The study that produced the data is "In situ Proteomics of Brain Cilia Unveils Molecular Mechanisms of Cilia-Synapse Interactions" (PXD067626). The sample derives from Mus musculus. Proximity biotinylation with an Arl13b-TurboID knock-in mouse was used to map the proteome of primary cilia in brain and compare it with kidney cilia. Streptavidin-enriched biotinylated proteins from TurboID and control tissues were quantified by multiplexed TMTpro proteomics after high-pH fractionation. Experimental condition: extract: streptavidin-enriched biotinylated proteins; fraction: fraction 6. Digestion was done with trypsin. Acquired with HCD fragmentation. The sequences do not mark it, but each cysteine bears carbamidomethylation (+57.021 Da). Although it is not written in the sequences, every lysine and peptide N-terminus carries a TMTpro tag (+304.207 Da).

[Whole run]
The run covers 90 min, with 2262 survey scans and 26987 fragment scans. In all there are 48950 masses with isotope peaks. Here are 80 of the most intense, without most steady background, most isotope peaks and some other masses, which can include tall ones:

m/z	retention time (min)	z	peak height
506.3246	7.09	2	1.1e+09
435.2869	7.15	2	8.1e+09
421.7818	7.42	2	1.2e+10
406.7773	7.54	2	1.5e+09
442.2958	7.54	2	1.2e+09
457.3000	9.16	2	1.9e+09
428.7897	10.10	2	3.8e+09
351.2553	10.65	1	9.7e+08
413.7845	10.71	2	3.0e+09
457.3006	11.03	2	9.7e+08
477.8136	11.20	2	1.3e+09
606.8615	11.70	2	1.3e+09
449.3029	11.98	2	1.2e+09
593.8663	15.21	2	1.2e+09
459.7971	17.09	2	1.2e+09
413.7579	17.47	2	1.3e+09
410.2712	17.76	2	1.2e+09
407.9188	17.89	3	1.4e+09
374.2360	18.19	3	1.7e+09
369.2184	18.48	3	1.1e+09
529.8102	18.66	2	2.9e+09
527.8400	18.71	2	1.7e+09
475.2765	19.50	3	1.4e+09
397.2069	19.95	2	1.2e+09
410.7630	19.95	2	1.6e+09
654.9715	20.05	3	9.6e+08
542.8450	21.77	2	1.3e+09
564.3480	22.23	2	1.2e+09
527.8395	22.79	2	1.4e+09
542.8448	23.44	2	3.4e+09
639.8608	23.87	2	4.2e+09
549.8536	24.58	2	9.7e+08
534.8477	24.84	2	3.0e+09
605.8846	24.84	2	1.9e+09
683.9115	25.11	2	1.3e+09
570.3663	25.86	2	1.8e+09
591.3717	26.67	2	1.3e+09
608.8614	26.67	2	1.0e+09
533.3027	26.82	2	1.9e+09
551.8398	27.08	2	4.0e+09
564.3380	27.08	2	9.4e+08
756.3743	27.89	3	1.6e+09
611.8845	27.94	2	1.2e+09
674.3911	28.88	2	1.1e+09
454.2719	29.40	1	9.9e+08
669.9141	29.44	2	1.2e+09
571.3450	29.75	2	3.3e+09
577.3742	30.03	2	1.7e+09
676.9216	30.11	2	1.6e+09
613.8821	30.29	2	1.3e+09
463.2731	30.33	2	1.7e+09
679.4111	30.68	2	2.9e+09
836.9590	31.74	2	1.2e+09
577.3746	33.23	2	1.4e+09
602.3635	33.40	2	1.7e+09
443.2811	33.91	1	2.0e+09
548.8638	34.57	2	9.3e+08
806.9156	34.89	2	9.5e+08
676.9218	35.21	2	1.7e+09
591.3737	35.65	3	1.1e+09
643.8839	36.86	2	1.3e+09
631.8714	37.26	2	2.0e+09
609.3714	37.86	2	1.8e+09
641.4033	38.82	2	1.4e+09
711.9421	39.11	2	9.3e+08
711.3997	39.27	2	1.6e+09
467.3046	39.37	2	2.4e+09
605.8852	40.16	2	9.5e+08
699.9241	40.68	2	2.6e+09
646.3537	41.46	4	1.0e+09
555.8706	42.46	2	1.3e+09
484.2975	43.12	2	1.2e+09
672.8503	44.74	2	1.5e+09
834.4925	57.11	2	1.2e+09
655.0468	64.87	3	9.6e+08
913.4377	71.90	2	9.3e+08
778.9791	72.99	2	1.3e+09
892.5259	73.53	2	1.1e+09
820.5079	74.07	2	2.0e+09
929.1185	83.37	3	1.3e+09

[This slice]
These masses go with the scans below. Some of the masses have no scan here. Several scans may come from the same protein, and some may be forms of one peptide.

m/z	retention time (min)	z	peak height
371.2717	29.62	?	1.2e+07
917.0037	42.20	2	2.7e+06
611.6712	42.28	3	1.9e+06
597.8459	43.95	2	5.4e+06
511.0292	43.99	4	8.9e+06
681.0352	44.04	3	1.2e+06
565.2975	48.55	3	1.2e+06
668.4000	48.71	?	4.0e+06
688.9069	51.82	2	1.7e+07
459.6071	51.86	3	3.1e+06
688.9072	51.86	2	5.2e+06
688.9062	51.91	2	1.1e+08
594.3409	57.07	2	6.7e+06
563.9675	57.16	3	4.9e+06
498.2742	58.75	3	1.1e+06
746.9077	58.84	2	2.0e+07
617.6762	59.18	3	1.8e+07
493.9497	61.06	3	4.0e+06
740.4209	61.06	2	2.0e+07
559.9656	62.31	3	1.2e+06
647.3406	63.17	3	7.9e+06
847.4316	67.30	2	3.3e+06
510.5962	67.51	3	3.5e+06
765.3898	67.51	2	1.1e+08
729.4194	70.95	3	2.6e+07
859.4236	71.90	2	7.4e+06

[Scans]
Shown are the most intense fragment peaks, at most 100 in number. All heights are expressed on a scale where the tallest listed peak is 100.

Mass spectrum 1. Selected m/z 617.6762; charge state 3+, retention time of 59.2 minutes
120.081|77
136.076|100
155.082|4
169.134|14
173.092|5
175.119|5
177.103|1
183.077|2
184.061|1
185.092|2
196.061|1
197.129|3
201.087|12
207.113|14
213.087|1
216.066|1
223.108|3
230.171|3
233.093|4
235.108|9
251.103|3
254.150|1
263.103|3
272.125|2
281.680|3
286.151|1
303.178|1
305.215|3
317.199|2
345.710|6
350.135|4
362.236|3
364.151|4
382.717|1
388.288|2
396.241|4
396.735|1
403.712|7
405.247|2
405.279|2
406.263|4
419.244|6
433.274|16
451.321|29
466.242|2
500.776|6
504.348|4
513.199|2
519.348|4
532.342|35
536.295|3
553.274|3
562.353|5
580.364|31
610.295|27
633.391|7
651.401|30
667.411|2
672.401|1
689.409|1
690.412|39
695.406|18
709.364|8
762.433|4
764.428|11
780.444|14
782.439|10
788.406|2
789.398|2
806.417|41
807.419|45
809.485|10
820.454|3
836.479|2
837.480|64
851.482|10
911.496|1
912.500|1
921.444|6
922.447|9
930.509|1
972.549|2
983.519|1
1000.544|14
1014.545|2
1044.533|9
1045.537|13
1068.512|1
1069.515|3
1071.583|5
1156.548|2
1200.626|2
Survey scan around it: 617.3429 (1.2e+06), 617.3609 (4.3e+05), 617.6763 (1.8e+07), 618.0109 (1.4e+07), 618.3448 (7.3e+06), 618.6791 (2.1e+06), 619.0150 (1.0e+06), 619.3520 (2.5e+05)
Peak labels: F immonium 120.081; Y immonium 136.076; internal AE-CO 173.092; internal AE-H2O 183.077; internal AE 201.087; internal YA-CO 207.113; internal YA 235.108; internal AEA 272.125; y2-H2O^2 281.680; tag ion 305.215; y3-H2O^2 317.199; internal YAE 364.151; b1 406.263; y1 451.321; b2 519.348; y2-H2O 562.353; y2 580.364; b3 633.391; y3 651.401; b4-H2O 672.401; b4 690.412; y4-H2O 762.433; y4 780.444; a5 809.485; b5-NH3 820.454; b5 837.480; y5 851.482; a6 972.549; b6-NH3 983.519; b6 1000.544; y6 1014.545; b7 1071.583; b8 1200.626
Best candidate: TLNGFYAEAEK
Est. probability: 99%
Protein: Golgin subfamily A member 7B (GOLGA7B, Q9D428)
Probable second peptide in the scan: GAVYSFDPVGSYQR [z=3] - y1 175.119; y2 303.178; b2 433.274; y3 466.242; b3 532.342; y4 553.274; y5 610.295; b4 695.406; y6 709.364; b5 782.439; y7 806.417; y8 921.444; b7 1044.533; y9 1068.512

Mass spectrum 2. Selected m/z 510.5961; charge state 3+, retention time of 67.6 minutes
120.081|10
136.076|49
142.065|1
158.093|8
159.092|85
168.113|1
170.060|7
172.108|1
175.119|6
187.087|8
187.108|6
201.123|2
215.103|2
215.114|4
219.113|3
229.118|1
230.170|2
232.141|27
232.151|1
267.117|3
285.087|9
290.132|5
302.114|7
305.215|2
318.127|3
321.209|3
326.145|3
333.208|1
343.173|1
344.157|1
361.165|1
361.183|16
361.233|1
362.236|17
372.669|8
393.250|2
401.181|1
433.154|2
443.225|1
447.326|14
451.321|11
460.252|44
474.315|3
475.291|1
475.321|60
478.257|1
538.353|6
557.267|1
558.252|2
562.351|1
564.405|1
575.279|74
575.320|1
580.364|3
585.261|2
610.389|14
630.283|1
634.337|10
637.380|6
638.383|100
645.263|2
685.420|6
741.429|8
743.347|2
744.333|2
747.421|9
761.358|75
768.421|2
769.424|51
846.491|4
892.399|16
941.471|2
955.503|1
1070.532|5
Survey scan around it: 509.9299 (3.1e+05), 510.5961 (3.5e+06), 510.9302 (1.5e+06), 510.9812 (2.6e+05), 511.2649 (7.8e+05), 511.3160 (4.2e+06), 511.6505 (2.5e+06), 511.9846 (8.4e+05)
Peak labels: Y immonium 136.076; y1-NH3 158.093; W immonium 159.092; y1 175.119; internal DV-CO 187.108; internal VE-CO 201.123; internal DV 215.103; y2-NH3 215.114; internal VE 229.118; y2 232.141; internal MW-CO 290.132; internal WD 302.114; tag ion 305.215; internal MW 318.127; y3-H2O 343.173; y3-NH3 344.157; y3 361.183; b1 362.236; y6-NH3^2 372.669; internal WDV 401.181; internal MWD 433.154; y4-NH3 443.225; a2 447.326; y4 460.252; b2 475.321; y5-H2O 557.267; y5-NH3 558.252; y5 575.279; a3 610.389; b3 638.383; a4 741.429; y6-H2O 743.347; y6-NH3 744.333; y6 761.358; b4 769.424; y7 892.399; b5 955.503; b6 1070.532
Best candidate: GIYMWDVEGR
Est. probability: 99%
Protein: Ornithine aminotransferase, mitochondrial (Oat, P29758)

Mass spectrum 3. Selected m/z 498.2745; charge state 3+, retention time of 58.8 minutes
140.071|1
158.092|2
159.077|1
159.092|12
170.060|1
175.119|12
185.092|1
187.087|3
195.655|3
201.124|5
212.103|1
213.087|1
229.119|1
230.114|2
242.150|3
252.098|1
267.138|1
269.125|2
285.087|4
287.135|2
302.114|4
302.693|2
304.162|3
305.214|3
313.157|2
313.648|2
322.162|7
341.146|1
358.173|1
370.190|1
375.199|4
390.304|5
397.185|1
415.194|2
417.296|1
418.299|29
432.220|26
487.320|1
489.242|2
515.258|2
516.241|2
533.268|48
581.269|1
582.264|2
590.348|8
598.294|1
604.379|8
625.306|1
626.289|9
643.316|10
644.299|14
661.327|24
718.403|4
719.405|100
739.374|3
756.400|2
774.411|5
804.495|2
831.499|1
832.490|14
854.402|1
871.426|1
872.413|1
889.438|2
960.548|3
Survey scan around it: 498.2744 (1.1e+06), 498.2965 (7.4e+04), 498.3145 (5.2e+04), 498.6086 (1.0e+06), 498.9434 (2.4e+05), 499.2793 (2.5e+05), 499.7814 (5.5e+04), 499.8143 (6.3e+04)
Peak labels: y1-NH3 158.092; internal TG 159.077; W immonium 159.092; y1 175.119; internal DL-CO 201.124; internal QT-H2O 212.103; internal DL 229.119; internal QT 230.114; internal LQ 242.150; y5^2 267.138; y2-NH3 287.135; internal WD 302.114; y2 304.162; tag ion 305.214; y6-H2O^2 322.162; y3-NH3 358.173; y3 375.199; a1 390.304; y4-NH3 415.194; b1 418.299; y4 432.220; y5-H2O 515.258; y5-NH3 516.241; y5 533.268; b2 604.379; y6-H2O 643.316; y6-NH3 644.299; y6 661.327; b3 719.405; y7-H2O 756.400; y7 774.411; a4 804.495; b4 832.490; y8-H2O 871.426; y8-NH3 872.413; y8 889.438; b5 960.548
Best candidate: IWDLQTGAER
Est. probability: 99%
Protein: Coronin-7 (Coro7, Q9D2V7)

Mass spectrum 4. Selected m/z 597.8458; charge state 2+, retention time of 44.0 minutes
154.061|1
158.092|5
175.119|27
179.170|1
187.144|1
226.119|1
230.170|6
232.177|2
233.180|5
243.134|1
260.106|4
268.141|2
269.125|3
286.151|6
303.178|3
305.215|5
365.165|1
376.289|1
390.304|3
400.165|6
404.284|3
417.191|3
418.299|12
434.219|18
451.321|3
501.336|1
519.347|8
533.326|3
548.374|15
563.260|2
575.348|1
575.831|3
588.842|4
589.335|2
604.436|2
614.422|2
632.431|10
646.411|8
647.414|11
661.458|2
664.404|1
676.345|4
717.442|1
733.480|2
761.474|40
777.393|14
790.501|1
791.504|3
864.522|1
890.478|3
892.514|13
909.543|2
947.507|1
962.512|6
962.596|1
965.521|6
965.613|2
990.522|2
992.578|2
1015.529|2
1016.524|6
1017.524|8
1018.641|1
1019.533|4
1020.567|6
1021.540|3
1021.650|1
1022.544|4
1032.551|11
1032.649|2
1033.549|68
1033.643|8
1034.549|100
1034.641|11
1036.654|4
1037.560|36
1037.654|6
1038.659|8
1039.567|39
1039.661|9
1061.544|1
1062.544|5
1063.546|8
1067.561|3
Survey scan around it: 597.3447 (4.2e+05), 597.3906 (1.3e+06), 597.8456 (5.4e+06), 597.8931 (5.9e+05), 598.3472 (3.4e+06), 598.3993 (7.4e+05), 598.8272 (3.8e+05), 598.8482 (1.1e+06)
Peak labels: y1-NH3 158.092; y1 175.119; y2-NH3 286.151; y2 303.178; tag ion 305.215; a1 390.304; y3-NH3 417.191; b1 418.299; y3 434.219; b2-H2O 501.336; b2 519.347; y4 563.260; precursor-H2O^2 588.842; precursor-NH3^2 589.335; a3 604.436; b3-H2O 614.422; b3 632.431; y5 676.345; a4 733.480; b4 761.474; y6 777.393; a5 864.522; b5 892.514; a6 992.578; b6 1020.567
Best candidate: LTLEMQR
Est. probability: 99%
Protein: Proline dehydrogenase 1, mitochondrial (Prodh, Q9WU79)

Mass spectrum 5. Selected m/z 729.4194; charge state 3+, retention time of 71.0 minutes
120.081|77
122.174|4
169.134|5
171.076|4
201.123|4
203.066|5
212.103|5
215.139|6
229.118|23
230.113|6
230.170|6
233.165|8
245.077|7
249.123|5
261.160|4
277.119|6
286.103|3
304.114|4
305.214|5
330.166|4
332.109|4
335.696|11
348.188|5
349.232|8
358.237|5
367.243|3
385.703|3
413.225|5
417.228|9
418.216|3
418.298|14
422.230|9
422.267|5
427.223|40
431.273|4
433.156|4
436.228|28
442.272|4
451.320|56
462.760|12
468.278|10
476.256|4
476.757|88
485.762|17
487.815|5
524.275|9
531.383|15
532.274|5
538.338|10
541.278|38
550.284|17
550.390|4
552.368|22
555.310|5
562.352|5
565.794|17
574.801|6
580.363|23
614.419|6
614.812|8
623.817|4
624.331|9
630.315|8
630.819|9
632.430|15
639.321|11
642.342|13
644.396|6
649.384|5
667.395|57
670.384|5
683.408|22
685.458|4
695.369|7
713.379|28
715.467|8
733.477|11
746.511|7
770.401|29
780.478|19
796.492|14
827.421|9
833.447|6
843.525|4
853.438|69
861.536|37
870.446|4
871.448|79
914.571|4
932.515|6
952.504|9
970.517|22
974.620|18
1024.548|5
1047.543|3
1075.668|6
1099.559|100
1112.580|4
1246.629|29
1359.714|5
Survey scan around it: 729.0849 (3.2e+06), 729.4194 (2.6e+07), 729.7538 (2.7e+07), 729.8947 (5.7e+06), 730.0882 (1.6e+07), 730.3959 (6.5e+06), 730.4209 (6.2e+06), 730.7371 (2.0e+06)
Peak labels: internal TSD-H2O 286.103; internal TSD 304.114; tag ion 305.214; internal ELS 330.166; internal SDE 332.109; b1 418.298; internal TSDE 433.156; y1 451.320; b2 531.383; y2-H2O 562.352; y2 580.363; b3-H2O 614.419; b3 632.430; y3-H2O 649.384; y3 667.395; b4-H2O 715.467; b4 733.477; y4 780.478; b5-H2O 843.525; b5 861.536; b6 974.620; y6 1024.548; b7 1075.668
Best candidate: ILTTQLTSDELSEK
Est. probability: 99%
Protein: Metaxin-2 (Mtx2, O88441)

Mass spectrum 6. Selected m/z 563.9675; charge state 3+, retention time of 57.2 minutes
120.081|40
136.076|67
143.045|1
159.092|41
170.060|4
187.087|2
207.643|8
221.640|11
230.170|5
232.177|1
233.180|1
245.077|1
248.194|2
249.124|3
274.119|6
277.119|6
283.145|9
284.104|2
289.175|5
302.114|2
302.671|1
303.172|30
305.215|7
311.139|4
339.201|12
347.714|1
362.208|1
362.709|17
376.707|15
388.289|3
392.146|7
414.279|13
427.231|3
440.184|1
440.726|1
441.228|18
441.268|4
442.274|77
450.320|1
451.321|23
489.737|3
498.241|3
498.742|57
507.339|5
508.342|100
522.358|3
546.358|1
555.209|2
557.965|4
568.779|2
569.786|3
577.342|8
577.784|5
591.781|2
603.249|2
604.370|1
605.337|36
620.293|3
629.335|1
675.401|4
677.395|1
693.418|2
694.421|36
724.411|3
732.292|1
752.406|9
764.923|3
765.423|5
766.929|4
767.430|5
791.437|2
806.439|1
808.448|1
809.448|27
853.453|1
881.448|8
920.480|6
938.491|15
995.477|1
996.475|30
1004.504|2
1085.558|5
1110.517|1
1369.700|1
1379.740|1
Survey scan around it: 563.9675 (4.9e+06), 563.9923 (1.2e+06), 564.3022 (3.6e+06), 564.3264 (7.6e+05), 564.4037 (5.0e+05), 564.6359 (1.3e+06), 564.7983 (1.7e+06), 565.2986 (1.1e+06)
Peak labels: F immonium 120.081; Y immonium 136.076; W immonium 159.092; b1^2 221.640; internal ED 245.077; internal FE-CO 249.124; internal DW-CO 274.119; internal FE 277.119; internal YF-CO 283.145; internal DW 302.114; b2^2 303.172; tag ion 305.215; internal YF 311.139; y3-NH3^2 339.201; y3^2 347.714; b3^2 376.707; internal FED 392.146; a1 414.279; internal YFE 440.184; b4^2 441.228; b1 442.274; y1 451.321; b5-H2O^2 489.737; b5^2 498.742; y2 508.342; internal YFED 555.209; precursor-H2O^3 557.965; a2 577.342; b6^2 591.781; b2 605.337; b7^2 620.293; y3-NH3 677.395; y3 694.421; a3 724.411; b3 752.406; y4-H2O 791.437; y4 809.448; a4 853.453; b4 881.448; y5-H2O 920.480; y5 938.491; b5 996.475; y6 1085.558
Best candidate: HYFEDWGK
Est. probability: 99%
Protein: Metaxin-2 (Mtx2, O88441)

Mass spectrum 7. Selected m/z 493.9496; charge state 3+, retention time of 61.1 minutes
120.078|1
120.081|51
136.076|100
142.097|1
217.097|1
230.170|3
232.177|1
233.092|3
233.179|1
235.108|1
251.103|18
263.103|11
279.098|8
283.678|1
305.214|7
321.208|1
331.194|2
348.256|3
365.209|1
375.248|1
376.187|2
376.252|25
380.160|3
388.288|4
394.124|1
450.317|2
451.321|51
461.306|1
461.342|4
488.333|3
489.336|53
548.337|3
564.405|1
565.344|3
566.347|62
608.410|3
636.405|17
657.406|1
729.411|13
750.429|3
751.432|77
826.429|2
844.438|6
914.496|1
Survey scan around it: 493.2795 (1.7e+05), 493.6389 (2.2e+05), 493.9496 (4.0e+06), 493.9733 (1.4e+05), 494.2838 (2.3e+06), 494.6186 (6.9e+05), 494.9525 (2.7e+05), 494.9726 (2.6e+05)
Peak labels: F immonium 120.081; Y immonium 136.076; internal FD-CO 235.108; internal DY-CO 251.103; internal FD 263.103; internal DY 279.098; y2^2 283.678; tag ion 305.214; a1 348.256; y3^2 365.209; internal LFD 376.187; b1 376.252; internal DYD 394.124; y1 451.321; a2 461.342; b2 489.336; y2-H2O 548.337; y2 566.347; a3 608.410; b3 636.405; y3 729.411; b4 751.432; y4-H2O 826.429; y4 844.438; b5 914.496
Best candidate: ALFDYDK
Est. probability: 99%
Protein: Disks large homolog 4 (Dlg4, Q62108) (or a close relative)

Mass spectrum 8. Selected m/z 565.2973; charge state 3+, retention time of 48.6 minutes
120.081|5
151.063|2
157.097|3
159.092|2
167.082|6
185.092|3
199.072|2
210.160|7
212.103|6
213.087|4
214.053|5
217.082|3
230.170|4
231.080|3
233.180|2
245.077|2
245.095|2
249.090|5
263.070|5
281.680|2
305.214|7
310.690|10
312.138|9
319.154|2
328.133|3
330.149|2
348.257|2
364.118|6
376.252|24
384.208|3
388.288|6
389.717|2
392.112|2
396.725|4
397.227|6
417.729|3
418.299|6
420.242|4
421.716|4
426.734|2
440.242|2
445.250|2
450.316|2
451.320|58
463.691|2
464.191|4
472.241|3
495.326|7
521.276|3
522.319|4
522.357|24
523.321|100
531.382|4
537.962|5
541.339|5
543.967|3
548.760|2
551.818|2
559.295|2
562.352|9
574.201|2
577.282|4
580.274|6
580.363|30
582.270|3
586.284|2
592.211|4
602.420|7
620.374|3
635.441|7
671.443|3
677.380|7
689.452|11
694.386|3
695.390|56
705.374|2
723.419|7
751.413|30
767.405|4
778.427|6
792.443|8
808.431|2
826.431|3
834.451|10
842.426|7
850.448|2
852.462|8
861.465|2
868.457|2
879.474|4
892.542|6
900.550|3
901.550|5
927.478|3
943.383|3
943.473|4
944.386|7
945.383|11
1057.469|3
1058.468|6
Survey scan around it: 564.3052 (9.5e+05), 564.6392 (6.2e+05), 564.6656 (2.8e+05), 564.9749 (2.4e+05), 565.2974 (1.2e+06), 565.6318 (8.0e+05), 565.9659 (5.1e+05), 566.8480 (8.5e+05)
Peak labels: F immonium 120.081; internal DE-CO 217.082; internal TM(ox)-H2O 231.080; internal DE 245.077; internal TM(ox) 249.090; internal M(ox)D 263.070; y2-H2O^2 281.680; tag ion 305.214; internal PMT-H2O 312.138; internal PMT 330.149; a1 348.257; internal TM(ox)D 364.118; b1 376.252; y4-CH4SO^2 389.717; internal M(ox)DE 392.112; y4^2 421.716; y5-CH4SO^2 440.242; y1 451.320; y5^2 472.241; a2 495.326; b2 523.321; precursor-CH4SO^3 543.967; precursor-H2O^3 559.295; y2-H2O 562.352; y7-H2O^2 577.282; y2 580.363; y7^2 586.284; internal PMTM(ox)D 592.211; b3 620.374; y3-H2O 677.380; y3 695.390; a4 723.419; b4 751.413; y4-CH4SO 778.427; b5-H2O 834.451; y4 842.426; b5 852.462; y5-CH4SO 879.474; y5 943.473
Best candidate: AFPMTM(ox)DEK
Est. probability: 99%
Protein: Cullin-3 (Cul3, Q9JLV5)

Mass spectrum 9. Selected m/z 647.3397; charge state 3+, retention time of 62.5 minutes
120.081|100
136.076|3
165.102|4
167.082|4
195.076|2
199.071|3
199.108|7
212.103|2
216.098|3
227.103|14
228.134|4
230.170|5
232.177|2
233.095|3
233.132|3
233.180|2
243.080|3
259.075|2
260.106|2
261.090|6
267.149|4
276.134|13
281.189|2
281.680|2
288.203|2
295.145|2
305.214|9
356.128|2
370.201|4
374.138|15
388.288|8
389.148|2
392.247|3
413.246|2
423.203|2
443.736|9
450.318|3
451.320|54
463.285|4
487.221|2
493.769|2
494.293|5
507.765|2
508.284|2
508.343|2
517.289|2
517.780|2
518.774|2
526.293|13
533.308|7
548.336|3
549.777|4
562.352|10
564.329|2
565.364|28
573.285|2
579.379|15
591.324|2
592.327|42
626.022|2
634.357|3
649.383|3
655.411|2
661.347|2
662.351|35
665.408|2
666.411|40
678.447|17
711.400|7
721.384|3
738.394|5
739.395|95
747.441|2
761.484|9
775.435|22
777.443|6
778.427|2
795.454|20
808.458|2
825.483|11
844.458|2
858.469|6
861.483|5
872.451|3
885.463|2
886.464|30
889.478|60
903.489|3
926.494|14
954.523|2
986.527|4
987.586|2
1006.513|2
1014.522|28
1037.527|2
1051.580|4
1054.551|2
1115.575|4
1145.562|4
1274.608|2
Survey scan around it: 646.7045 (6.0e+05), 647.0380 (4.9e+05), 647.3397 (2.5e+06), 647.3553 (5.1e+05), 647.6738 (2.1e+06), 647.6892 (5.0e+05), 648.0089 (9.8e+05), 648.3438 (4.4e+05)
Peak labels: F immonium 120.081; internal SQ 216.098; internal ME-CO 233.095; internal ME-H2O 243.080; internal QM 260.106; internal ME 261.090; internal FF-CO 267.149; internal FQ 276.134; y2-NH3^2 281.680; internal FF 295.145; tag ion 305.214; internal QME 389.148; b1 392.247; internal FFQ 423.203; y1 451.320; b2 463.285; y6-H2O^2 518.774; y2-NH3 562.352; a3 564.329; y2 579.379; b3 592.327; y3-NH3 649.383; y3 666.411; a4 711.400; b4-H2O 721.384; b4 739.395; y4-H2O 777.443; y4-NH3 778.427; y4 795.454; a5 858.469; b5 886.464; y5 926.494; a6 986.527; b6 1014.522; y6-NH3 1037.527; y6 1054.551; b7 1145.562; b8 1274.608
Best candidate: SAEFFQMESQK
Est. probability: 99%
Protein: Cullin-3 (Cul3, Q9JLV5)

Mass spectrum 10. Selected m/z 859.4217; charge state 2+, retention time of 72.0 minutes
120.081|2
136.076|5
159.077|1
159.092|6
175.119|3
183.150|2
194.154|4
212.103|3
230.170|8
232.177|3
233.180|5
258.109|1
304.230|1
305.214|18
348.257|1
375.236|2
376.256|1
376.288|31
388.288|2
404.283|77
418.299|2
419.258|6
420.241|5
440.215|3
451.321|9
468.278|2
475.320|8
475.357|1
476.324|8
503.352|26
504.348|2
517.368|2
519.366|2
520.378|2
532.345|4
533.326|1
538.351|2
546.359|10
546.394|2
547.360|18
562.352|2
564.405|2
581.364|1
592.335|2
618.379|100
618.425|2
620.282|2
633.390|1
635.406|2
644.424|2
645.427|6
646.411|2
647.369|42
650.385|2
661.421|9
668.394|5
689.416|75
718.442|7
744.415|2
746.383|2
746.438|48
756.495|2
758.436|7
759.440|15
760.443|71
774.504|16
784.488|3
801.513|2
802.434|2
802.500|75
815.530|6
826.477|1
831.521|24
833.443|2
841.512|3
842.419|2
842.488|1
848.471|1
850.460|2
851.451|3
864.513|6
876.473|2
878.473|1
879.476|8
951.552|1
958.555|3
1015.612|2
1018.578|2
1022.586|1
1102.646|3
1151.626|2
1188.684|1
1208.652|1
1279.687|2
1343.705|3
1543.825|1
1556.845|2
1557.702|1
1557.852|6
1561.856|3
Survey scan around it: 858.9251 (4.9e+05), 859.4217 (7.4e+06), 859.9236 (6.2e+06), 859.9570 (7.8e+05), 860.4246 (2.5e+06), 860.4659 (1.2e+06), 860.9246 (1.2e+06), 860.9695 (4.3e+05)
Peak labels: no ion series assigned
Best candidate: no reliable match

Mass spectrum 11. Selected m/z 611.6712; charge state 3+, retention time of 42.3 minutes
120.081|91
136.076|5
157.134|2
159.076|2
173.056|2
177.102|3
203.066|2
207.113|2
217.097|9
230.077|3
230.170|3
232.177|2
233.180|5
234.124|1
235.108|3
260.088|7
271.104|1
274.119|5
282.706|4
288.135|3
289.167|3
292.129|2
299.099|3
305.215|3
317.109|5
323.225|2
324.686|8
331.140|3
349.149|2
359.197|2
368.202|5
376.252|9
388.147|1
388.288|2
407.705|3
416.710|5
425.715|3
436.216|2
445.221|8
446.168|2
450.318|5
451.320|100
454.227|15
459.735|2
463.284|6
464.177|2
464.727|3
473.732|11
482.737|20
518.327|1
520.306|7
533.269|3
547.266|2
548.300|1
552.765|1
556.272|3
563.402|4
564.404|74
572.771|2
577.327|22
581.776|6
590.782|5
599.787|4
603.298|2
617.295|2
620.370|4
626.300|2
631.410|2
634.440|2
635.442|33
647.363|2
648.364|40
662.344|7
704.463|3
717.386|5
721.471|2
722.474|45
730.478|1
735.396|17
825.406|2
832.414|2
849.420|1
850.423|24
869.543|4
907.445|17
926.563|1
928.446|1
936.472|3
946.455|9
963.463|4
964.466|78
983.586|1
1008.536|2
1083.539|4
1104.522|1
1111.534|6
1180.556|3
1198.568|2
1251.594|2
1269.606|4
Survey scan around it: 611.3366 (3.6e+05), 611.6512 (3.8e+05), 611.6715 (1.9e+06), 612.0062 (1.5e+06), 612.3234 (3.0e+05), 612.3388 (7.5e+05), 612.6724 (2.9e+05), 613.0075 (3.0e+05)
Peak labels: F immonium 120.081; internal AS 159.076; internal DG 173.056; internal SD 203.066; internal FS-CO 207.113; internal FS-H2O 217.097; internal DGG 230.077; internal FS 235.108; internal SDG 260.088; internal GFS-H2O 274.119; y2^2 282.706; internal GFS 292.129; tag ion 305.215; internal SDGG 317.109; internal GGFS 349.149; b1 376.252; y1 451.320; b2 463.284; b3 520.306; y2 564.404; b4 577.327; a5 620.370; y3 635.442; b5 648.364; y4-H2O 704.463; b6-H2O 717.386; y4 722.474; b6 735.396; b7-H2O 832.414; b7 850.423; y5 869.543; b8 907.445; y6 926.563; a9 936.472; b9-H2O 946.455; b9 964.466; y7 983.586; a10 1083.539; b10 1111.534; b11-H2O 1180.556; b11 1198.568; b12-H2O 1251.594; b12 1269.606
Best candidate: ASGGASDGGFSAIK
Est. probability: 99%
Protein: Proline dehydrogenase 1, mitochondrial (Prodh, Q9WU79)

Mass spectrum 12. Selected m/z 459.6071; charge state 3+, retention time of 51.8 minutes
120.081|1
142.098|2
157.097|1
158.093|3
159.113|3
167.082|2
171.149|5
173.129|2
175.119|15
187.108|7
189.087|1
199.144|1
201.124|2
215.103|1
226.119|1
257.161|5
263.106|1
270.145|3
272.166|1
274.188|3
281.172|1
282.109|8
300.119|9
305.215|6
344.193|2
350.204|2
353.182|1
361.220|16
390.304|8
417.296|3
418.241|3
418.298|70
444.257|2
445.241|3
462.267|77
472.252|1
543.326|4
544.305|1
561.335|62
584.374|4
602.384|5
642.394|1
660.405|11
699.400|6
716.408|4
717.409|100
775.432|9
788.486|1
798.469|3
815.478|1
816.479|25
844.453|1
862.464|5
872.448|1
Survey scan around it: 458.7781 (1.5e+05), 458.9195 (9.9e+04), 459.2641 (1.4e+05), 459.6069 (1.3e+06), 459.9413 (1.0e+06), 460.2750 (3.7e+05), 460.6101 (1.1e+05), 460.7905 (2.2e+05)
Peak labels: y1-NH3 158.093; internal SV-CO 159.113; internal VV-CO 171.149; internal VT-CO 173.129; y1 175.119; internal SV 187.108; internal TS 189.087; internal VV 199.144; internal VT 201.124; internal DV 215.103; y2-NH3 257.161; y5-H2O^2 272.166; y2 274.188; y5^2 281.172; internal PSD-H2O 282.109; internal PSD 300.119; tag ion 305.215; y3-NH3 344.193; y3 361.220; a1 390.304; b1 418.298; y4-H2O 444.257; y4-NH3 445.241; y4 462.267; y5-H2O 543.326; y5-NH3 544.305; y5 561.335; b3-H2O 584.374; b3 602.384; y6-H2O 642.394; y6 660.405; b4-H2O 699.400; b4 717.409; y7 775.432; a5 788.486; b5-H2O 798.469; b5 816.479; y8-H2O 844.453; y8 862.464
Best candidate: LPSDVVTSVR
Est. probability: 99%
Protein: Ornithine aminotransferase, mitochondrial (Oat, P29758)

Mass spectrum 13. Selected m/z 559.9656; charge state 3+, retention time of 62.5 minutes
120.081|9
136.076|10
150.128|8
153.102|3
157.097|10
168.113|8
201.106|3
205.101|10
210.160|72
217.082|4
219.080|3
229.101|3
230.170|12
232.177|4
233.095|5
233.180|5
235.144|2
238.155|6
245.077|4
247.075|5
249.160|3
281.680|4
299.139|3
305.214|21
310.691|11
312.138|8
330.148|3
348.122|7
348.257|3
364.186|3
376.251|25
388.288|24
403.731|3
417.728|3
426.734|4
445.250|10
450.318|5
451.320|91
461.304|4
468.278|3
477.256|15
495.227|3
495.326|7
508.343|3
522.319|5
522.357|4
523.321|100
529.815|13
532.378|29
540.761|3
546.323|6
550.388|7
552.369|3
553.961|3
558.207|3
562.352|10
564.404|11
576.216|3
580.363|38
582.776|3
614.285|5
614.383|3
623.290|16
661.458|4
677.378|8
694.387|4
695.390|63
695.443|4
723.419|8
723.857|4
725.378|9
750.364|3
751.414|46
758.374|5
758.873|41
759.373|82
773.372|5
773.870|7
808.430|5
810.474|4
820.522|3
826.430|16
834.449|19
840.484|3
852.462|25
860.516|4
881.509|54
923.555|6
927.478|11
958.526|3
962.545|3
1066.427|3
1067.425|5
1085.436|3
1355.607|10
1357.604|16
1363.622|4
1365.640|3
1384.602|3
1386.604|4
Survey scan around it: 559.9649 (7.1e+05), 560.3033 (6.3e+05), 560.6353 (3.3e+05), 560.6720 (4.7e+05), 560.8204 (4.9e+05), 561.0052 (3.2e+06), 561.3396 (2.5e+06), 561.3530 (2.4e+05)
Relative to scan 8, the neutral mass is about 16.00 Da lighter. Shared peaks include that scan's b1, b2, b4, b5, y1, y2 and y3. Shifted by that mass: scan 8's y4 to 826.430, y5 to 927.478.
Peak labels: F immonium 120.081; y2-H2O^2 281.680; tag ion 305.214; internal PMT-H2O 312.138; internal PMT 330.148; internal TMD 348.122; a1 348.257; b1 376.251; y1 451.320; a2 495.326; b2 523.321; precursor-H2O^3 553.961; y2-H2O 562.352; internal PMTMD 576.216; y2 580.363; y3-H2O 677.378; y3 695.390; a4 723.419; b4 751.414; y4 826.430; b5-H2O 834.449; b5 852.462; y5 927.478
Best candidate: AFPMTMDEK
Est. probability: 99%
Protein: Cullin-3 (Cul3, Q9JLV5)

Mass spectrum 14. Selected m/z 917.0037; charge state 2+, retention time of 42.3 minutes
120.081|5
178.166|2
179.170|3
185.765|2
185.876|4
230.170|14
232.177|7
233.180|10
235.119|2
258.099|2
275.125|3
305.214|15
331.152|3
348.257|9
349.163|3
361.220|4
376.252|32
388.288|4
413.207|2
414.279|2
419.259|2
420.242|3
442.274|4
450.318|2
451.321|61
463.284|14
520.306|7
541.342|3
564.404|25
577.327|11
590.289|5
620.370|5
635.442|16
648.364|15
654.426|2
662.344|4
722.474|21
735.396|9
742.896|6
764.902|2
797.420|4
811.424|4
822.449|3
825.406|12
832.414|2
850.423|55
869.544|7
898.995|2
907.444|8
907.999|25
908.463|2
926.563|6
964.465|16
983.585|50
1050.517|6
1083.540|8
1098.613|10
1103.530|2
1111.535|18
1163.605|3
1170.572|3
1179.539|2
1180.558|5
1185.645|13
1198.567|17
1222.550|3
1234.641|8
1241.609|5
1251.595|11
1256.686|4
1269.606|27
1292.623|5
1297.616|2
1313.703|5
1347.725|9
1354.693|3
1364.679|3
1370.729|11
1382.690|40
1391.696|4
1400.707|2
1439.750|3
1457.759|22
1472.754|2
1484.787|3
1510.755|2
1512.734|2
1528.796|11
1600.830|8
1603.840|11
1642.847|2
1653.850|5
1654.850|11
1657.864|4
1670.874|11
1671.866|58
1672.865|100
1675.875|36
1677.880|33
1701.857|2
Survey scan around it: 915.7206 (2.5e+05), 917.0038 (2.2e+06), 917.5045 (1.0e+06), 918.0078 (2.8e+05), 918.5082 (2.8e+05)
The same neutral mass as scan 11, in a different charge state and at about the same time. Recurring here: scan 11's b12, y1, y2, y3, y4, y5, y6 and y7.
Peak labels: F immonium 120.081; tag ion 305.214; a1 348.257; b1 376.252; y1 451.321; b2 463.284; b3 520.306; y2 564.404; b4 577.327; a5 620.370; y3 635.442; b5 648.364; y4 722.474; b6 735.396; b7-H2O 832.414; b7 850.423; y5 869.544; b8 907.444; precursor-H2O^2 907.999; y6 926.563; b9 964.465; y7 983.585; a10 1083.540; y8 1098.613; b10 1111.535; a11 1170.572; b11-H2O 1180.558; y9 1185.645; b11 1198.567; a12 1241.609; b12-H2O 1251.595; y10 1256.686; b12 1269.606; y11 1313.703; a13 1354.693; b13-H2O 1364.679; y12 1370.729; b13 1382.690; y13-H2O 1439.750; y13 1457.759
Best candidate: ASGGASDGGFSAIK
Est. probability: 99%
Protein: Proline dehydrogenase 1, mitochondrial (Prodh, Q9WU79)

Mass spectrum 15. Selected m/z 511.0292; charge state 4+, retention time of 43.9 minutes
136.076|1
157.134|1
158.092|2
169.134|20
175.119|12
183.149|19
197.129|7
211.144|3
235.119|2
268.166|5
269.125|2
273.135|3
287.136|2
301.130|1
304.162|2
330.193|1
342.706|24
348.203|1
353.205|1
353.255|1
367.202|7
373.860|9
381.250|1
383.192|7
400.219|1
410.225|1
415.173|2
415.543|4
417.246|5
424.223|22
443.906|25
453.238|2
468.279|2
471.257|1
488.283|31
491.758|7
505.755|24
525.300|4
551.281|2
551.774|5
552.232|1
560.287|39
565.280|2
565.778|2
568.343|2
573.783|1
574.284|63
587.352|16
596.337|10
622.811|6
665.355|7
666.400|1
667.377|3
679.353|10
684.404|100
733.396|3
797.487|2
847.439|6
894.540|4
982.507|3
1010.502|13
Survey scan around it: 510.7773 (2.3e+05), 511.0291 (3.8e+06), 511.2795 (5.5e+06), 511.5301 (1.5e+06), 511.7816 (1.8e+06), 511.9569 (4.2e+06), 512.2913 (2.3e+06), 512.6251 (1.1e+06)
Peak labels: Y immonium 136.076; y1-NH3 158.092; internal PV-CO 169.134; y1 175.119; internal PL-CO 183.149; internal PV 197.129; internal PL 211.144; internal HP 235.119; internal PVA 268.166; internal YH-CO 273.135; y2-NH3 287.136; internal YH 301.130; y2 304.162; y6^2 342.706; internal HPL 348.203; b4^2 367.202; internal LPVA 381.250; b7^3 383.192; y3-NH3 400.219; internal HNY 415.173; b8^3 415.543; y3 417.246; b5^2 424.223; b9^3 453.238; b1 468.279; y4-NH3 471.257; y4 488.283; b6^2 505.755; b2 525.300; internal HNYH 552.232; b7-H2O^2 565.280; b7-H2O^2 M+1 565.778; a3 568.343; b7^2 574.284; y5 587.352; b3 596.337; b8^2 622.811; y6-H2O 666.400; y6-NH3 667.377; b9^2 679.353; y6 684.404; b4 733.396; y7 797.487; b5 847.439; y8 894.540; a6 982.507; b6 1010.502
Best candidate: YGAHNYHPLPVALER
Est. probability: 99%
Protein: Ornithine aminotransferase, mitochondrial (Oat, P29758)

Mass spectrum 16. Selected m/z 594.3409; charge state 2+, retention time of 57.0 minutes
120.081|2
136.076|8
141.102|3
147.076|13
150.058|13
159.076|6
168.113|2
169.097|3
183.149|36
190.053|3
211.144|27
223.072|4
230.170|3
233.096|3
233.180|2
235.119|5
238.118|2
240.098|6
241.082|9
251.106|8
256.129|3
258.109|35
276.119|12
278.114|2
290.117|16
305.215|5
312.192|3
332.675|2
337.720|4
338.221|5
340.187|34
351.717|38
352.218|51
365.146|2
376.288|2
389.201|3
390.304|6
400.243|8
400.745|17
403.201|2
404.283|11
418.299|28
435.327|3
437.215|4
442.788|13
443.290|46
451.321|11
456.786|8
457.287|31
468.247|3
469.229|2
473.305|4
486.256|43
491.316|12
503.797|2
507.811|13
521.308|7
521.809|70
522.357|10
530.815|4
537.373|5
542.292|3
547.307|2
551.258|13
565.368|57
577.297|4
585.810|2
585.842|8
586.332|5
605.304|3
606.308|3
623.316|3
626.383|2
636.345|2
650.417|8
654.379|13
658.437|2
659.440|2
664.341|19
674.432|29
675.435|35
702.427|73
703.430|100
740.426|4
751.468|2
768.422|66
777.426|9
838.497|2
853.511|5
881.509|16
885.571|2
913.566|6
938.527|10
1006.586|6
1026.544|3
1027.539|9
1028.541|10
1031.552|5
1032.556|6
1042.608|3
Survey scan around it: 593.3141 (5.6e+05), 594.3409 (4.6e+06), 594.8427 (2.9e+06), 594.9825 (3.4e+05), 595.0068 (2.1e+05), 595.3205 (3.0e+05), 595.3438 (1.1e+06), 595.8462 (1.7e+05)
Peak labels: F immonium 120.081; y1 147.076; y2-H2O 258.109; y2 276.119; tag ion 305.215; internal PLE 340.187; y3 389.201; a1 390.304; b4^2 400.243; b1 418.299; b5^2 456.786; y4-H2O 468.247; y4-NH3 469.229; y4 486.256; b6^2 521.308; a2 537.373; b2 565.368; y5-H2O 605.304; y5 623.316; a3 674.432; b3 702.427
Best candidate: LFHPLEQ
Est. probability: 98%
Protein: Oxysterol-binding protein-related protein 8 (Osbpl8, B9EJ86)

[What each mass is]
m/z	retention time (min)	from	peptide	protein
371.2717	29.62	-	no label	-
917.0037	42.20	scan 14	ASGGASDGGFSAIK	Prodh
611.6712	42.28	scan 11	ASGGASDGGFSAIK	Prodh
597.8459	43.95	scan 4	LTLEMQR	Prodh
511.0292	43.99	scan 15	YGAHNYHPLPVALER	Oat
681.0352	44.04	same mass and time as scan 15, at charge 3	YGAHNYHPLPVALER	Oat
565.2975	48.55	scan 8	AFPMTM(ox)DEK	Cul3
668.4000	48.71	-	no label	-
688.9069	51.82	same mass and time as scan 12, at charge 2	LPSDVVTSVR	Oat
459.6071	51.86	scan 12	LPSDVVTSVR	Oat
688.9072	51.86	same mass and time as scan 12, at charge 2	LPSDVVTSVR	Oat
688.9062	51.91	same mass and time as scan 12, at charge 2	LPSDVVTSVR	Oat
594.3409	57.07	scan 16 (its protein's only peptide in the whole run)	LFHPLEQ	Osbpl8 (rests on one peptide)
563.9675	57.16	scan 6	HYFEDWGK	Mtx2
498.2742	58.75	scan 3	IWDLQTGAER	Coro7
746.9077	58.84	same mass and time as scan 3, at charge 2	IWDLQTGAER	Coro7
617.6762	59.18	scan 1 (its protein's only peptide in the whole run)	TLNGFYAEAEK	GOLGA7B (rests on one peptide)
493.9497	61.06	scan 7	ALFDYDK	Dlg4 (or a close relative)
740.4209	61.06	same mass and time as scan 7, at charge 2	ALFDYDK	Dlg4 (or a close relative)
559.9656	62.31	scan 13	AFPMTMDEK	Cul3
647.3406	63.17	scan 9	SAEFFQMESQK	Cul3
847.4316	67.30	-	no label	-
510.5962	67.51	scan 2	GIYMWDVEGR	Oat
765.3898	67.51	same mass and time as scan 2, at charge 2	GIYMWDVEGR	Oat
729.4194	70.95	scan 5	ILTTQLTSDELSEK	Mtx2
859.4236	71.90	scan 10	no label	-

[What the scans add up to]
- Scans 2, 12 and 15: 3 peptides of Ornithine aminotransferase, mitochondrial (Oat, P29758). These scans cover residues 50-64, 67-76 and 363-372 of its 439 residues.
- Scans 4, 11 and 14: 2 peptides of Proline dehydrogenase 1, mitochondrial (Prodh, Q9WU79). These scans cover residues 220-233 and 392-398 of its 599 residues.
- Scans 5 and 6: 2 peptides of Metaxin-2 (Mtx2, O88441). These scans cover residues 222-235 and 252-259 of its 263 residues.
- Scans 8, 9 and 13: 2 peptides of Cullin-3 (Cul3, Q9JLV5). These scans cover residues 20-28 and 213-223 of its 768 residues.